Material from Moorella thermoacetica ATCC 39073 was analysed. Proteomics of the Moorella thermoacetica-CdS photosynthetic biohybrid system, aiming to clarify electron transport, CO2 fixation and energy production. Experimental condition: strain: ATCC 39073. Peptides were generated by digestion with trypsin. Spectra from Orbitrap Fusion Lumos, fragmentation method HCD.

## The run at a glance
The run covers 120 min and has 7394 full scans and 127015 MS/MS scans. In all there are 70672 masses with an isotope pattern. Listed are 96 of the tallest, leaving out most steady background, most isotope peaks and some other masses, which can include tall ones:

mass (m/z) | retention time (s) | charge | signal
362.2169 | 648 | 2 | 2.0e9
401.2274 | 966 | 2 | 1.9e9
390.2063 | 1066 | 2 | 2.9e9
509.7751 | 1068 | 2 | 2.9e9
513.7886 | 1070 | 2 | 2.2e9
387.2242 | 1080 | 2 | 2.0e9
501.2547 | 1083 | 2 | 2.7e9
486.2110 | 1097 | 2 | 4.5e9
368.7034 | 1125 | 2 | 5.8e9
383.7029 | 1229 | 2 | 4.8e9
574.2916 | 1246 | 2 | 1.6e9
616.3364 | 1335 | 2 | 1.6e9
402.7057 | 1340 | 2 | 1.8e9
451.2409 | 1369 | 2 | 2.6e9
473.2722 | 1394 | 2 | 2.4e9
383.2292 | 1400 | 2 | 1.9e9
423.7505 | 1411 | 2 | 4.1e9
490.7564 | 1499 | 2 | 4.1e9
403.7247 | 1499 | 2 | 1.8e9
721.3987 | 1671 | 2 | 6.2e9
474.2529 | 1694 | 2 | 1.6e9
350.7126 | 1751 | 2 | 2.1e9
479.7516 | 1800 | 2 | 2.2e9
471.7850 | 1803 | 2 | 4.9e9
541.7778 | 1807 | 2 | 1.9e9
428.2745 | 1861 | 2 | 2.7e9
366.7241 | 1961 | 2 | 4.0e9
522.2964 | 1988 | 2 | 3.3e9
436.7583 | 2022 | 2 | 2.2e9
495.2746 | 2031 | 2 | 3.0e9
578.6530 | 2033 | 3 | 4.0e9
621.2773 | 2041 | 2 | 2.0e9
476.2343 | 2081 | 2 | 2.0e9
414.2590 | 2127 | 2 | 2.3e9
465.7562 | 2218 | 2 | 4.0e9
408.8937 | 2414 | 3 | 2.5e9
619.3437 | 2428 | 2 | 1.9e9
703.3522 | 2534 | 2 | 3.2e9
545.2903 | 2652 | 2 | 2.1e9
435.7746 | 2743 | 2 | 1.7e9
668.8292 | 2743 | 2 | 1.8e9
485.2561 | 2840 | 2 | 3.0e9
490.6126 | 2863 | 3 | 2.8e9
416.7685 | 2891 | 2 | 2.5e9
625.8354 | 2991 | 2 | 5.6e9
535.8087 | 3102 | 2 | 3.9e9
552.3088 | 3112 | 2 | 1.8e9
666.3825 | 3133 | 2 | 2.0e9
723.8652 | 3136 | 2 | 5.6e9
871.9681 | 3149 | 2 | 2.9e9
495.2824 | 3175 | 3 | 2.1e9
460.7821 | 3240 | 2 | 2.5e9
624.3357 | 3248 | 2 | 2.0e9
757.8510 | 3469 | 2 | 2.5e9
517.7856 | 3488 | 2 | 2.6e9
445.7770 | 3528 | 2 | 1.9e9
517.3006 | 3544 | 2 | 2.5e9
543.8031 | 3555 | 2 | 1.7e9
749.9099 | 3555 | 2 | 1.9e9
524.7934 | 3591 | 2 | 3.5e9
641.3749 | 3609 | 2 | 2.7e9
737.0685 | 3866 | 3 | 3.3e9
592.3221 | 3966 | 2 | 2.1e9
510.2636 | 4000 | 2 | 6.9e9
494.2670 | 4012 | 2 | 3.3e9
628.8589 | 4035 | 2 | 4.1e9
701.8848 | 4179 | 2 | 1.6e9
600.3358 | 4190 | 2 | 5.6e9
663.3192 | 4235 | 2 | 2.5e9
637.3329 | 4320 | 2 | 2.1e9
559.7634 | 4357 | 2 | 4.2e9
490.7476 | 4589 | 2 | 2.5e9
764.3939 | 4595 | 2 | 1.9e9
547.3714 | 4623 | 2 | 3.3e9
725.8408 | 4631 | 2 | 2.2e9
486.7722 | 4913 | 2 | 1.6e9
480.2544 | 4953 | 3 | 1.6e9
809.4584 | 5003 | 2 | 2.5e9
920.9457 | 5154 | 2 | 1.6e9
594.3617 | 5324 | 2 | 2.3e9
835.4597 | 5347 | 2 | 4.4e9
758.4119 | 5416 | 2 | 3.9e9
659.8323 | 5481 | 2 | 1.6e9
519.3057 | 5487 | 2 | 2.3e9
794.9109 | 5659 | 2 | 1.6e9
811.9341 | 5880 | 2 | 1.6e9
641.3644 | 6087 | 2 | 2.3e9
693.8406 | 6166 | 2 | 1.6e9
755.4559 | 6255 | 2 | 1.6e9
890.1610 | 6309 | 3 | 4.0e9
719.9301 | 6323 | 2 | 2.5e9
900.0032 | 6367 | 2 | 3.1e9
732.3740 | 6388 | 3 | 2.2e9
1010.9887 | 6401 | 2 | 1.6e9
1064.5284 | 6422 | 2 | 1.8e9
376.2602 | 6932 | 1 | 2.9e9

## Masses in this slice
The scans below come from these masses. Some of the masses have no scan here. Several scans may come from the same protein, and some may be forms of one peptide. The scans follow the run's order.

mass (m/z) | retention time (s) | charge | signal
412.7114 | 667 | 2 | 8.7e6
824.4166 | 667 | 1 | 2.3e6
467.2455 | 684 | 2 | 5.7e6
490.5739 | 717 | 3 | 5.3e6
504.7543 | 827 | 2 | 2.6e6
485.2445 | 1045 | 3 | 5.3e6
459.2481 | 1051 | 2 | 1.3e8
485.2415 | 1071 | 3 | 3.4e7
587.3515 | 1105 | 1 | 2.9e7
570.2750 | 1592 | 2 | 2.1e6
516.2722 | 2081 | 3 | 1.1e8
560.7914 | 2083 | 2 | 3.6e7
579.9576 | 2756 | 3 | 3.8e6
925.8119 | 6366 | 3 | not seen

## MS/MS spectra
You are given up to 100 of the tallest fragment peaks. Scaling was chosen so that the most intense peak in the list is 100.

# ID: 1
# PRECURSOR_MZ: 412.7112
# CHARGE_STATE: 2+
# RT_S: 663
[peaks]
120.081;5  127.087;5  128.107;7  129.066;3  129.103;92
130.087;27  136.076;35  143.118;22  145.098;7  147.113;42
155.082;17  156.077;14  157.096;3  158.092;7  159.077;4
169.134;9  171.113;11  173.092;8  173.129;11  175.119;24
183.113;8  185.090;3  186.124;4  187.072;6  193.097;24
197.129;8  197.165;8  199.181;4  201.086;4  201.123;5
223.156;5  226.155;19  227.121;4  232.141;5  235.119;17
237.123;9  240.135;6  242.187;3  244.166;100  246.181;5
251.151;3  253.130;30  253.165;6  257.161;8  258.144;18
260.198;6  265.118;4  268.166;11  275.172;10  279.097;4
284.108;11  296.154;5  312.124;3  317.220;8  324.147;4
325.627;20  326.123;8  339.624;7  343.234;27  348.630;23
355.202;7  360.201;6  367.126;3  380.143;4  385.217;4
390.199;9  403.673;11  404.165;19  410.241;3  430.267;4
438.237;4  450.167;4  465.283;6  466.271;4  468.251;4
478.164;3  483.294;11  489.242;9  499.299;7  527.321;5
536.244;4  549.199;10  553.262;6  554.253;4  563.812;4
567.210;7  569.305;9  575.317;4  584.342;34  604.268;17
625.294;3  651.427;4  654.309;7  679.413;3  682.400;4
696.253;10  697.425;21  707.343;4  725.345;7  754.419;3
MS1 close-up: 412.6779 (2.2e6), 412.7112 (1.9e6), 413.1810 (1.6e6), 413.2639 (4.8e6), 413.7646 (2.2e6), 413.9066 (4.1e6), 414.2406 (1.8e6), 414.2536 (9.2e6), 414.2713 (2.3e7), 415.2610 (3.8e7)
Sequence: VATYDQK
Reliability: almost certain, 99%
Identified fragments: 244.166 -> a3, 129.103 -> y1-H2O, 147.113 -> y1, 136.076 -> imm(Y), 130.087 -> y1-NH3, 143.118 -> a2, 258.144 -> y2-NH3, 171.113 -> b2, 275.172 -> y2, 390.199 -> y3, 257.161 -> y2-H2O, 654.309 -> y5, 725.345 -> y6, 553.262 -> y4, 707.343 -> y6-H2O, 380.143 -> int TYD

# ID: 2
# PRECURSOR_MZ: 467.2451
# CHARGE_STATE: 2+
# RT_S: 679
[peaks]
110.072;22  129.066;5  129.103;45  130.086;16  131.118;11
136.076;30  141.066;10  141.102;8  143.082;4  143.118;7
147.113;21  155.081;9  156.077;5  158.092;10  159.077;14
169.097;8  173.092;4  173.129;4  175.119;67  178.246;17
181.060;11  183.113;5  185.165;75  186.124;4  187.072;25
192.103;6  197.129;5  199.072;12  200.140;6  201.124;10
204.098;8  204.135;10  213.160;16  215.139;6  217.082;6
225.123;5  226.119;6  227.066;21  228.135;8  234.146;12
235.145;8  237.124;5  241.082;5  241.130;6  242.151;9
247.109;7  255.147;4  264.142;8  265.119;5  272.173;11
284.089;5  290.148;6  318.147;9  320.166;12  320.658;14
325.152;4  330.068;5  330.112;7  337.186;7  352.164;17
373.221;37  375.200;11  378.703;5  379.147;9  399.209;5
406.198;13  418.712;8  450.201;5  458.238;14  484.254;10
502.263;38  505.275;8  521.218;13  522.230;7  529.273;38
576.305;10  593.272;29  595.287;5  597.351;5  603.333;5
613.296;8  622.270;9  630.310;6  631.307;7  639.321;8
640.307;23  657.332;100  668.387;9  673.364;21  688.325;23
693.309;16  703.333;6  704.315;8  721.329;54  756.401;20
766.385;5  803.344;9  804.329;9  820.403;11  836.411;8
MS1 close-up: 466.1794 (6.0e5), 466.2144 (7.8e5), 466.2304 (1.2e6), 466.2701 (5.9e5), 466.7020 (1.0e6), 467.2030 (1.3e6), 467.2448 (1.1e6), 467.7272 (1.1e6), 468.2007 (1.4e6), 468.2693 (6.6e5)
Sequence: IVQAM[+15.9949]AER
Reliability: almost certain, 99%
Identified fragments: 657.332 -> y6-CH4SO, 185.165 -> a2, 175.119 -> y1, 721.329 -> y6, 529.273 -> y5-CH4SO, 593.272 -> y5, 756.401 -> y7-CH4SO, 352.164 -> y6-H2O++, 213.160 -> b2, 458.238 -> prec-H2O++, 375.200 -> y3, 820.403 -> y7, 158.092 -> y1-NH3, 613.296 -> b6-NH3, 522.230 -> y4

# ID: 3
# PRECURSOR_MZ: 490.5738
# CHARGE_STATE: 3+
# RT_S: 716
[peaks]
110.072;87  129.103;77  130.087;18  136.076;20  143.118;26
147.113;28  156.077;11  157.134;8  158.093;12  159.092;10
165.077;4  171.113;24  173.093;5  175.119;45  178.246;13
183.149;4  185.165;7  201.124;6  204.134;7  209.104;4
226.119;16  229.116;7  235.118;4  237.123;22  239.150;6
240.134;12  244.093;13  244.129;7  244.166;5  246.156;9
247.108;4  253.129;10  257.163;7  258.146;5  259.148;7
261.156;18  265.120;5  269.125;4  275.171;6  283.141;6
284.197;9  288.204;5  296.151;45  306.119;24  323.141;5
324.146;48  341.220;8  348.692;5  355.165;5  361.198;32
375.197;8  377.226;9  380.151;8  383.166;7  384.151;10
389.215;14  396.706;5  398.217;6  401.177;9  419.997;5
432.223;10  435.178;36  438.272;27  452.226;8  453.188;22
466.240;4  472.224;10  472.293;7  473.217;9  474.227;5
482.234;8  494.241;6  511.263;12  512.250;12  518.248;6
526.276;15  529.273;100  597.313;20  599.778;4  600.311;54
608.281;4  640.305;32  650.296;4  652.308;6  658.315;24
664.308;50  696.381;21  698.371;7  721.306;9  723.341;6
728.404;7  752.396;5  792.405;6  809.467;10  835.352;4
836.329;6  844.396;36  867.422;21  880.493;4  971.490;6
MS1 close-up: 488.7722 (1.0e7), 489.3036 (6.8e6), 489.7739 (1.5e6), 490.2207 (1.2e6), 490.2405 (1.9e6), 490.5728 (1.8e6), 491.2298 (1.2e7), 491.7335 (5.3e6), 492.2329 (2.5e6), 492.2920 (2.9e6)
Sequence: VATYDQKPSM[+15.9949]SAR
Reliability: almost certain, 99%
Identified fragments: 600.311 -> y6-CH4SO, 664.308 -> y6, 324.146 -> y6-NH3++, 175.119 -> y1, 143.118 -> a2, 171.113 -> b2, 136.076 -> imm(Y), 158.093 -> y1-NH3, 246.156 -> y2, 728.404 -> y7-CH4SO, 971.490 -> y9-CH4SO, 792.405 -> y7, 518.248 -> y9++, 244.166 -> a3, 396.706 -> y7++, 599.778 -> y10++
Likely also present: HWEPGGGNK, charge 2, m/z 491.23; its peaks: 147.113 -> y1, 261.156 -> y2, 375.197 -> y4, 432.223 -> y5, 453.188 -> b3, 529.273 -> y6, 658.315 -> y7, 721.306 -> b7, 835.352 -> b8, 844.396 -> y8

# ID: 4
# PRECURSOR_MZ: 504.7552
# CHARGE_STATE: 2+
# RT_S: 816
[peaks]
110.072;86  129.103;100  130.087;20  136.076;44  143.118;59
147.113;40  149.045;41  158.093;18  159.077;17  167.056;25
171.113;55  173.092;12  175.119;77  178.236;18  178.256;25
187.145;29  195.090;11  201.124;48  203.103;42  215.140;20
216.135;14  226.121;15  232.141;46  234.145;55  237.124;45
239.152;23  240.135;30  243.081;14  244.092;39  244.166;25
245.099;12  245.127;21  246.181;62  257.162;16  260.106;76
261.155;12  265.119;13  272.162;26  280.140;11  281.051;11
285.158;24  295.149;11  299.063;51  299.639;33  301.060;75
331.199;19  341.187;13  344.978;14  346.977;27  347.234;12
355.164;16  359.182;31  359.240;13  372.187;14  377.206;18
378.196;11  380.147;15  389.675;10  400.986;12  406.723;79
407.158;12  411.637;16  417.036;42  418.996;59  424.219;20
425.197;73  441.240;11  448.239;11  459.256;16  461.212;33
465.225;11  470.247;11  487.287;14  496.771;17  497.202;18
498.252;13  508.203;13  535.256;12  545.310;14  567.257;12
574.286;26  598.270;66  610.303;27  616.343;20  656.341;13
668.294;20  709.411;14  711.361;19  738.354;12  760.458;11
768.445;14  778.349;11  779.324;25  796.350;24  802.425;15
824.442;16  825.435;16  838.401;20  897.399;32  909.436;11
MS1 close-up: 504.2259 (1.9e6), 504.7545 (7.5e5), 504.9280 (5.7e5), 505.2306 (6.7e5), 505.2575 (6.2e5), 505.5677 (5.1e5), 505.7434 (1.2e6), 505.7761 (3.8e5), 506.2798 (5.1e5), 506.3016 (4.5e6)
Against scan 1, this peptide measures about 184.09 Da heavier. Recurring here: that scan's b2. Shifted by that mass: scan 1's y1 to 331.199 (y3 here), y2 to 459.256 (y4 here), y3 to 574.286 (y5 here), y5 to 838.401 (y7 here), y6 to 909.436 (y8 here).
Sequence: VATYDQKPS
Reliability: highly likely, 90%
Identified fragments: 143.118 -> a2, 171.113 -> b2, 136.076 -> imm(Y), 203.103 -> y2, 272.162 -> b3, 574.286 -> y5, 244.166 -> a3, 838.401 -> y7, 331.199 -> y3, 459.256 -> y4, 909.436 -> y8

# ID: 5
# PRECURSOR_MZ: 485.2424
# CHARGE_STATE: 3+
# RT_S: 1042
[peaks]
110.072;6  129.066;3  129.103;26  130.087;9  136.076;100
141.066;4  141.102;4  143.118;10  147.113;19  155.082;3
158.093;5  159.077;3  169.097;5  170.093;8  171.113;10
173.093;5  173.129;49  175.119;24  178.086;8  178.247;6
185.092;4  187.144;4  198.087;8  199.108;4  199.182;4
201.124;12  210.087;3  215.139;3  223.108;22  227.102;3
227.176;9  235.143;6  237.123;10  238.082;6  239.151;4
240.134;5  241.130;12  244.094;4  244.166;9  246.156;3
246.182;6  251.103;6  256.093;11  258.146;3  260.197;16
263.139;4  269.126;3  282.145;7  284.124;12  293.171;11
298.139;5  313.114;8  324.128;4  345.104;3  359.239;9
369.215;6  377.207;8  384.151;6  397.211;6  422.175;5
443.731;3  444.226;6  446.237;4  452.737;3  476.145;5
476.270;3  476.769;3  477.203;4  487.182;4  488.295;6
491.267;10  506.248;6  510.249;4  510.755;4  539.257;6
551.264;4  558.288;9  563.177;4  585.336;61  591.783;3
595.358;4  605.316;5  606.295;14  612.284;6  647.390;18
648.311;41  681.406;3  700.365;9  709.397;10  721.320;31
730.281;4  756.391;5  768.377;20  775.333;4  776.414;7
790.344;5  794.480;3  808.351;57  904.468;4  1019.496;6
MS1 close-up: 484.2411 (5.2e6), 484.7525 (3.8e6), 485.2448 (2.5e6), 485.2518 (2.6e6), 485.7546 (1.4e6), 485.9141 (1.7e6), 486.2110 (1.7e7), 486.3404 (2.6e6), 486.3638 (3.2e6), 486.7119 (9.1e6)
Relative to scan 1, the neutral mass is about 629.30 Da heavier. The peaks in common include that scan's b2. Moved by the same mass: scan 1's y1 to 776.414 (y7 here), y2 to 904.468 (y8 here), y3 to 1019.496 (y9 here).
Sequence: VATYDQKPAM[+15.9949]SAR
Reliability: more likely than not, 75%
Alternatives: VATYDQKPSMSAR, less likely, 10%
Identified fragments for the leading candidate: 136.076 -> imm(Y), 648.311 -> y6, 175.119 -> y1, 143.118 -> a2, 171.113 -> b2, 244.166 -> a3, 776.414 -> y7, 1019.496 -> y9, 444.226 -> y8-NH3++, 158.093 -> y1-NH3, 510.755 -> y9++ 13C, 551.264 -> y5, 510.249 -> y9++, 904.468 -> y8, 591.783 -> y10++, 443.731 -> y8-H2O++, 452.737 -> y8++, 246.156 -> y2

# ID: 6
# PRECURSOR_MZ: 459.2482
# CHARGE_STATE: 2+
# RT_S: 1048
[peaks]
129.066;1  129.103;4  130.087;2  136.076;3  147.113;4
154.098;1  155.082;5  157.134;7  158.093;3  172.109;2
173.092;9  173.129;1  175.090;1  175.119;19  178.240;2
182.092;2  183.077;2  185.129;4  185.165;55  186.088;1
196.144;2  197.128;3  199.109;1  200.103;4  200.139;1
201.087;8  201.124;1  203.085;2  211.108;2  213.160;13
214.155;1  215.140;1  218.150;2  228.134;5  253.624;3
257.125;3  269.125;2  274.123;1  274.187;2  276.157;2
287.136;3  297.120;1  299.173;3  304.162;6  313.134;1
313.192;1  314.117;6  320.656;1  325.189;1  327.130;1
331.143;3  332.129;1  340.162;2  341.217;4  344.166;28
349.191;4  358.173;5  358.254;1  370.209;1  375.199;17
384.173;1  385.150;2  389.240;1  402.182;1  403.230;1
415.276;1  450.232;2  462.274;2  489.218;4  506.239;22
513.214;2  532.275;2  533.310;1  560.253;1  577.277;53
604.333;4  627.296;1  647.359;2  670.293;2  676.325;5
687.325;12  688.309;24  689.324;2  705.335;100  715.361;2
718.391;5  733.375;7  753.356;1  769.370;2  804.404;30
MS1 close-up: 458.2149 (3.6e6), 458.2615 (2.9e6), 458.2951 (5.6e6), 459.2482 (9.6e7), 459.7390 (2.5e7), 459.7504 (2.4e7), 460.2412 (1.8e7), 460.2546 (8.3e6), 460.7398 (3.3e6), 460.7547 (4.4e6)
Against scan 2, this peptide measures about 15.99 Da lighter. Recurring here: scan 2's b2, y1 and y3. Moved by the same mass: that scan's y4 to 506.239, y5 to 577.277, y6 to 705.335, y7 to 804.404.
Sequence: IVQAMAER
Reliability: almost certain, 99%
Identified fragments: 705.335 -> y6, 185.165 -> a2, 577.277 -> y5, 804.404 -> y7, 344.166 -> y6-H2O++, 688.309 -> y6-NH3, 506.239 -> y4, 175.119 -> y1, 375.199 -> y3, 213.160 -> b2, 687.325 -> y6-H2O, 314.117 -> int MAE-H2O, 304.162 -> y2, 228.134 -> int VQ, 358.173 -> y3-NH3, 200.103 -> int QA, 489.218 -> y4-NH3, 341.217 -> b3, 158.093 -> y1-NH3, 331.143 -> int QAM, 299.173 -> int VQA, 287.136 -> y2-NH3, 253.624 -> y4++, 203.085 -> int AM, 172.109 -> int QA-CO, 560.253 -> y5-NH3, 175.090 -> int AM-CO, 332.129 -> int MAE, 274.123 -> int AMA, 200.139 -> int VQ-CO, 402.182 -> int QAMA
Likely also present: AEANAIMAK, charge 2, m/z 459.74; its peaks: 147.113 -> y1, 201.087 -> b2, 218.150 -> y2, 349.191 -> y3, 462.274 -> y4, 533.310 -> y5, 647.359 -> y6, 718.391 -> y7

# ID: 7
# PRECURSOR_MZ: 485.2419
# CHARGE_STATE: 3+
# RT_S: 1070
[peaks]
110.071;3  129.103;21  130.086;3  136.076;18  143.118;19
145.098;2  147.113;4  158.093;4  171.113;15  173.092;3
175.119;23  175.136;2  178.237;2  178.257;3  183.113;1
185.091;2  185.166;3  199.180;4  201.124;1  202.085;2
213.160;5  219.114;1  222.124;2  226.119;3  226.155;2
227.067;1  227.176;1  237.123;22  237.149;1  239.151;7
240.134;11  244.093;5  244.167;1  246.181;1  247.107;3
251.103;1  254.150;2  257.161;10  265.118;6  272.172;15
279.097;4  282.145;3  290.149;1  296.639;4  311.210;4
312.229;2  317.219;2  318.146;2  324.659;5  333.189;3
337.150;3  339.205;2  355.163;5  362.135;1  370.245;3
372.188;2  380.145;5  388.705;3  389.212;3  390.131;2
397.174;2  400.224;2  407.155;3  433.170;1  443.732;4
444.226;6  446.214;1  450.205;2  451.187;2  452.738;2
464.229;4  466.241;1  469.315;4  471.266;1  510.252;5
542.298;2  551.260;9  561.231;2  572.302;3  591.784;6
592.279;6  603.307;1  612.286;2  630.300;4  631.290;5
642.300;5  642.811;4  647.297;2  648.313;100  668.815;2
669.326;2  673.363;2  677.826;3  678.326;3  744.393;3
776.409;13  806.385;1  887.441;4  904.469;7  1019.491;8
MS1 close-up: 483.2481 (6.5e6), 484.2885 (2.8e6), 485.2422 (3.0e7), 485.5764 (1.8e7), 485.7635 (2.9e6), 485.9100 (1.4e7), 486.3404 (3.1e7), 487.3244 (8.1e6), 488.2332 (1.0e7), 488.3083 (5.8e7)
Compared with scan 3, this peptide measures about 16.00 Da lighter. The peaks in common include scan 3's b2 and y1. Moved by the same mass, divided by the ion's charge: scan 3's y6 to 648.313, y7 to 776.409, y7++ to 388.705, y9++ to 510.252, y10++ to 591.784.
Sequence: VATYDQKPSMSAR
Reliability: almost certain, 98%
Identified fragments: 648.313 -> y6, 175.119 -> y1, 237.123 -> int TY-CO, 143.118 -> a2, 136.076 -> imm(Y), 171.113 -> b2, 776.409 -> y7, 257.161 -> int QK, 551.260 -> y5, 1019.491 -> y9, 904.469 -> y8, 265.118 -> int TY, 591.784 -> y10++, 444.226 -> y8-NH3++, 380.145 -> int TYD, 631.290 -> y6-NH3, 244.093 -> int DQ, 642.300 -> y11++, 510.252 -> y9++, 324.659 -> y6++, 887.441 -> y8-NH3, 279.097 -> int YD, 464.229 -> y4, 443.732 -> y8-H2O++, 158.093 -> y1-NH3, 630.300 -> y6-H2O, 388.705 -> y7++, 247.107 -> int TY-H2O, 173.092 -> int AT, 678.326 -> y12++ 13C, 407.155 -> int YDQ, 333.189 -> y3, 677.826 -> y12++, 145.098 -> int AT-CO, 372.188 -> int DQK, 254.150 -> b3-H2O, 668.815 -> y12-H2O++, 452.738 -> y8++, 185.091 -> int PS, 226.155 -> int KP, 251.103 -> int YD-CO, 244.167 -> a3, 446.214 -> y4-H2O, 362.135 -> int TYD-H2O

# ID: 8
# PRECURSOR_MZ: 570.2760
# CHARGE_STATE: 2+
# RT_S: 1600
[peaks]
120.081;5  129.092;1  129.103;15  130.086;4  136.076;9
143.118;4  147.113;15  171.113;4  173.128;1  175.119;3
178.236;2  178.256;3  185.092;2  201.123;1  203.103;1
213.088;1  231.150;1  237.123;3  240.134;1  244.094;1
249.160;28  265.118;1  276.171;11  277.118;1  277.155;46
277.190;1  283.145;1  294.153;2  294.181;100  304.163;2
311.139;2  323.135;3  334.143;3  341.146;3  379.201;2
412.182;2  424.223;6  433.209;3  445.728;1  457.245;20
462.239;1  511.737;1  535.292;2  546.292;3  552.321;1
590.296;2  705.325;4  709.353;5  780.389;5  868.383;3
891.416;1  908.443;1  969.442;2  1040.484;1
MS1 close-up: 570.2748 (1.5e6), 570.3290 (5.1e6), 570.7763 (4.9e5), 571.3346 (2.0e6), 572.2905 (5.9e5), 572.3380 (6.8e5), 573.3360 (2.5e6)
Compared with scan 4, this peptide measures about 131.04 Da heavier. Recurring here: that scan's b2. Shifted by that mass: that scan's y2 to 334.143 (y3 here), y3 to 462.239 (y4 here), y4 to 590.296 (y5 here), y5 to 705.325 (y6 here), y7 to 969.442 (y8 here).
Sequence: VATYDQKPSM
Reliability: highly likely, 90%
Identified fragments: 136.076 -> imm(Y), 143.118 -> a2, 171.113 -> b2, 705.325 -> y6, 868.383 -> y7, 334.143 -> y3, 969.442 -> y8, 590.296 -> y5, 462.239 -> y4, 511.737 -> y9-H2O++
Likely also present: ETQAYLEER, charge 2, m/z 569.77; its peaks: 175.119 -> y1, 304.163 -> y2, 546.292 -> y4, 709.353 -> y5, 780.389 -> y6, 908.443 -> y7

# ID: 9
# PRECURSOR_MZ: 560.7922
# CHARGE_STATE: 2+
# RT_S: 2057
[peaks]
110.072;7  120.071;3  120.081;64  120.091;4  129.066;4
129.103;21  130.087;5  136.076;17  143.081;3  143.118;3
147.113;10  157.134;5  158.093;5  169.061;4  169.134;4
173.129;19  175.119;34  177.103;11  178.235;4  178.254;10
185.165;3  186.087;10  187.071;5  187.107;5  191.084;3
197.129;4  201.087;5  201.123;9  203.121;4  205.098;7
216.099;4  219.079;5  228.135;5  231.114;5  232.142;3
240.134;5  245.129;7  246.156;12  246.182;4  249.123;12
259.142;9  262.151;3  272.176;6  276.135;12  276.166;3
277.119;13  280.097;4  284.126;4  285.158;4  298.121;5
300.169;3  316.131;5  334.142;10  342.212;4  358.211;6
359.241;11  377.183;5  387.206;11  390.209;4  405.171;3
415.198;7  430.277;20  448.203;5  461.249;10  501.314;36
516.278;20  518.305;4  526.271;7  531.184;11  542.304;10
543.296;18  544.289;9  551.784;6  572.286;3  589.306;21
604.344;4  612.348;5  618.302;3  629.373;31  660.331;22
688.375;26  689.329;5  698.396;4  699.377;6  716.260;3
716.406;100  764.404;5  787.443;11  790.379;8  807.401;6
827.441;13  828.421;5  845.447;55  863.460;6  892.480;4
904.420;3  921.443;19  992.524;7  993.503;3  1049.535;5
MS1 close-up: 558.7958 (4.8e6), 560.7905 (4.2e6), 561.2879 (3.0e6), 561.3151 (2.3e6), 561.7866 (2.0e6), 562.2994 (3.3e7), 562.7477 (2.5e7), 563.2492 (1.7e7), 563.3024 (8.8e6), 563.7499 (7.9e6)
Sequence: AGFESQAALAR
Reliability: almost certain, 99%
Identified fragments: 716.406 -> y7, 120.081 -> imm(F), 845.447 -> y8, 501.314 -> y5, 175.119 -> y1, 629.373 -> y6, 430.277 -> y4, 827.441 -> y8-H2O, 277.119 -> int FE, 276.135 -> b3, 246.156 -> y2, 249.123 -> int FE-CO, 177.103 -> int GF-CO, 359.241 -> y3, 205.098 -> int GF, 992.524 -> y9, 551.784 -> prec-H2O++, 699.377 -> y7-NH3, 828.421 -> y8-NH3, 158.093 -> y1-NH3, 1049.535 -> y10, 612.348 -> y6-NH3, 129.066 -> b2, 216.099 -> int SQ, 698.396 -> y7-H2O, 342.212 -> y3-NH3, 143.081 -> int AA
Likely also present: EGFVVQAGTGR, charge 2, m/z 560.79; its peaks: 187.071 -> b2, 232.142 -> y2, 334.142 -> b3, 390.209 -> y4, 461.249 -> y5, 589.306 -> y6, 688.375 -> y7, 787.443 -> y8

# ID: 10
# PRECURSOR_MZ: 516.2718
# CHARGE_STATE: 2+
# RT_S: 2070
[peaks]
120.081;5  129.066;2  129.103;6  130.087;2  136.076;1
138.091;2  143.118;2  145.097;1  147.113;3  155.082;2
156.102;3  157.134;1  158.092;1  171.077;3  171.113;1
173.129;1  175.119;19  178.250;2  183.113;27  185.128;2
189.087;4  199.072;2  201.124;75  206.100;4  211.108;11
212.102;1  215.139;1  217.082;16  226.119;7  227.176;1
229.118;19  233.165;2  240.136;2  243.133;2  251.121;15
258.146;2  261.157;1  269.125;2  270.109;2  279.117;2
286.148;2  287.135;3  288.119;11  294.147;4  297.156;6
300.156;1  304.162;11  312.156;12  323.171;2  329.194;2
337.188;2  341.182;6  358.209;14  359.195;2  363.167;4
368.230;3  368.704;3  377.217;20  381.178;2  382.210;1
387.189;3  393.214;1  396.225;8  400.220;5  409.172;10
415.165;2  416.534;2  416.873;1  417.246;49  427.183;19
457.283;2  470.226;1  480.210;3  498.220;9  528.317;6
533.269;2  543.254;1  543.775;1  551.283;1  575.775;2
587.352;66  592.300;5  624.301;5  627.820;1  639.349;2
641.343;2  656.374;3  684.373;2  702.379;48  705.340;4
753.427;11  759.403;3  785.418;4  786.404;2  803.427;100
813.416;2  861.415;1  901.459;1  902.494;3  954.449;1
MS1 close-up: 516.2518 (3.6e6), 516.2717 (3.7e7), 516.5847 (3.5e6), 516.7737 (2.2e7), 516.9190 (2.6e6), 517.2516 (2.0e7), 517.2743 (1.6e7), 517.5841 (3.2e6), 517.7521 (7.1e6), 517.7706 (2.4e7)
Sequence: EVTDAVLER
Reliability: almost certain, 99%
Identified fragments: 803.427 -> y7, 201.124 -> a2, 587.352 -> y5, 417.246 -> y3, 702.379 -> y6, 229.118 -> b2, 175.119 -> y1, 427.183 -> b4-H2O, 217.082 -> int TD, 312.156 -> b3-H2O, 304.162 -> y2, 288.119 -> int TDA, 211.108 -> b2-H2O, 498.220 -> b5-H2O, 400.220 -> y3-NH3, 189.087 -> int TD-CO, 785.418 -> y7-H2O, 387.189 -> int VTDA, 287.135 -> y2-NH3, 902.494 -> y8, 199.072 -> int TD-H2O, 143.118 -> int AV-CO, 243.133 -> int LE, 270.109 -> int TDA-H2O, 684.373 -> y6-H2O, 286.148 -> y2-H2O, 786.404 -> y7-NH3, 171.113 -> int AV, 215.139 -> int LE-CO, 393.214 -> y7-H2O++, 158.092 -> y1-NH3
Likely also present: MFPQAVPNK, charge 2, m/z 516.27; its peaks: 147.113 -> y1, 261.157 -> y2, 279.117 -> b2, 358.209 -> y3, 528.317 -> y5, 656.374 -> y6, 753.427 -> y7

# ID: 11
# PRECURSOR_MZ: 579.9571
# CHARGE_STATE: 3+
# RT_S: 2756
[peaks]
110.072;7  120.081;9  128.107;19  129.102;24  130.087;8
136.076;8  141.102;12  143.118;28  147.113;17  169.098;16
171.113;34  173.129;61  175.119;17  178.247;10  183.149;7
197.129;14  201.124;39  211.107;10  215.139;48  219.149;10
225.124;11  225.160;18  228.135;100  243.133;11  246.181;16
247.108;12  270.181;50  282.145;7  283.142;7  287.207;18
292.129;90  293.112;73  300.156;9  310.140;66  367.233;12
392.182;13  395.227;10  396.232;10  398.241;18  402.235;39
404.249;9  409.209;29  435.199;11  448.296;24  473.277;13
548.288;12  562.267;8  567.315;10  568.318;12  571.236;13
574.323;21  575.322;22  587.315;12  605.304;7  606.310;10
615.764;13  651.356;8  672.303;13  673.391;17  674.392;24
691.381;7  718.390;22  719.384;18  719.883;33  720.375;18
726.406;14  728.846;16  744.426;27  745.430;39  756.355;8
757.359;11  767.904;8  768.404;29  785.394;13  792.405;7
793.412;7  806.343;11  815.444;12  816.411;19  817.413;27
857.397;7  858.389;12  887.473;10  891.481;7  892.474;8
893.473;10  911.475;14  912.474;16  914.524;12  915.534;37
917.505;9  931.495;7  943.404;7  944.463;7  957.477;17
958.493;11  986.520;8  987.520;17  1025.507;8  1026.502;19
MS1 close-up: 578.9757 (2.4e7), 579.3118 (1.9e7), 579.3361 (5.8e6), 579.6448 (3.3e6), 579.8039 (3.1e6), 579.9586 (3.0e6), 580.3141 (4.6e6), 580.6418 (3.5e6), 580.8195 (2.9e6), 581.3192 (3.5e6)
Sequence: APLLLTADHGNAEEMR
Reliability: highly likely, 90%
Identified fragments: 175.119 -> y1, 169.098 -> b2, 728.846 -> y13++, 615.764 -> y11++, 672.303 -> y12++, 785.394 -> y14++, 141.102 -> a2, 806.343 -> y7, 435.199 -> y3, 943.404 -> y8, 110.072 -> imm(H)
Likely also present: EIGLAVTAPTGK, charge 2, m/z 578.83; its peaks: 147.113 -> y1, 243.133 -> b2, 300.156 -> b3, 402.235 -> y4, 574.323 -> y6, 673.391 -> y7, 744.426 -> y8

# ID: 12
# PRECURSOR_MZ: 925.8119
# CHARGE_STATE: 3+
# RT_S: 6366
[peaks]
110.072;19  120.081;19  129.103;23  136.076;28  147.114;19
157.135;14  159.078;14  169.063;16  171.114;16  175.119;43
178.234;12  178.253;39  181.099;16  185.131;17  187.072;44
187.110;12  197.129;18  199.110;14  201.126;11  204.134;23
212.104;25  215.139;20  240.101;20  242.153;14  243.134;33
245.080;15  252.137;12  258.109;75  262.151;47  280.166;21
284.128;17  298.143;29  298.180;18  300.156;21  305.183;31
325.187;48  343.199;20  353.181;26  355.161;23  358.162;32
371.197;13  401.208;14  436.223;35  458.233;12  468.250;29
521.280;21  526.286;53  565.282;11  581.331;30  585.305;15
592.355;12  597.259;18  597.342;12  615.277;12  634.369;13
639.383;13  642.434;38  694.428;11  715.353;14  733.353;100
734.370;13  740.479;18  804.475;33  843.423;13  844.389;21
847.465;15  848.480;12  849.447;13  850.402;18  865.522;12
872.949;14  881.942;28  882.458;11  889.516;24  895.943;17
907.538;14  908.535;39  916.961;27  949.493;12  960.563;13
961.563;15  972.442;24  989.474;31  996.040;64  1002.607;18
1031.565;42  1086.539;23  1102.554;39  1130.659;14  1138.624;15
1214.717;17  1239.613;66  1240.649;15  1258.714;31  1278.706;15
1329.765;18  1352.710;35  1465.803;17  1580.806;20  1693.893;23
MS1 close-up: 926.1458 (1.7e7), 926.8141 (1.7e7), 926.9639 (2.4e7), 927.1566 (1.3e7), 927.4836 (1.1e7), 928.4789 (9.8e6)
Sequence: EGALEDVAPTVLDILHIQQPAEMTGK
Reliability: almost certain, 99%
Identified fragments: 733.353 -> y7, 258.109 -> b3, 1239.613 -> y11, 996.040 -> y18++, 526.286 -> int PTVLD, 187.072 -> b2, 1031.565 -> y19++, 1102.554 -> y10, 1352.710 -> y12, 436.223 -> y4, 358.162 -> int LED, 305.183 -> y3, 989.474 -> y9, 353.181 -> b4-H2O, 972.442 -> y9-NH3, 1693.893 -> y15, 129.103 -> y1-H2O, 204.134 -> y2, 844.389 -> y8-NH3, 1580.806 -> y14, 240.101 -> b3-H2O, 343.199 -> a4, 110.072 -> imm(H), 147.114 -> y1, 597.259 -> b6-H2O, 1465.803 -> y13, 169.063 -> b2-H2O, 847.465 -> y15++, 715.353 -> y7-H2O, 159.078 -> a2, 371.197 -> b4, 949.493 -> b18-NH3++, 187.110 -> y2-NH3

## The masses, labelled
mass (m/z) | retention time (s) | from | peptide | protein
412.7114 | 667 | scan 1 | VATYDQK | gpmI
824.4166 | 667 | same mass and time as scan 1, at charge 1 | VATYDQK | gpmI
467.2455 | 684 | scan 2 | IVQAM[+15.9949]AER | gpmI
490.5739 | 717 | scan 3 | VATYDQKPSM[+15.9949]SAR | gpmI
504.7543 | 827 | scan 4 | VATYDQKPS | gpmI
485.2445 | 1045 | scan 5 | VATYDQKPAM[+15.9949]SAR (uncertain) | -
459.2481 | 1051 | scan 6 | IVQAMAER | gpmI
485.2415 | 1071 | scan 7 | VATYDQKPSMSAR | gpmI
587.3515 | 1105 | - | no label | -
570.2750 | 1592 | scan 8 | VATYDQKPSM | gpmI
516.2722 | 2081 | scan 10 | EVTDAVLER | gpmI
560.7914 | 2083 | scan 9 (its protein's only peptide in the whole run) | AGFESQAALAR | Transcriptional regulator, XRE family (Q2RLQ5) (rests on one peptide)
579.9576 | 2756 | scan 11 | APLLLTADHGNAEEMR | gpmI
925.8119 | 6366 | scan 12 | EGALEDVAPTVLDILHIQQPAEMTGK | gpmI

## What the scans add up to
- Scans 1, 2, 3, 4, 6, 7, 8, 10, 11 and 12: 8 peptides of 2,3-bisphosphoglycerate-independent phosphoglycerate mutase (gpmI, Q2RLT9). These scans cover residues 366-387, 427-434, 436-451 and 482-507 of its 513 residues.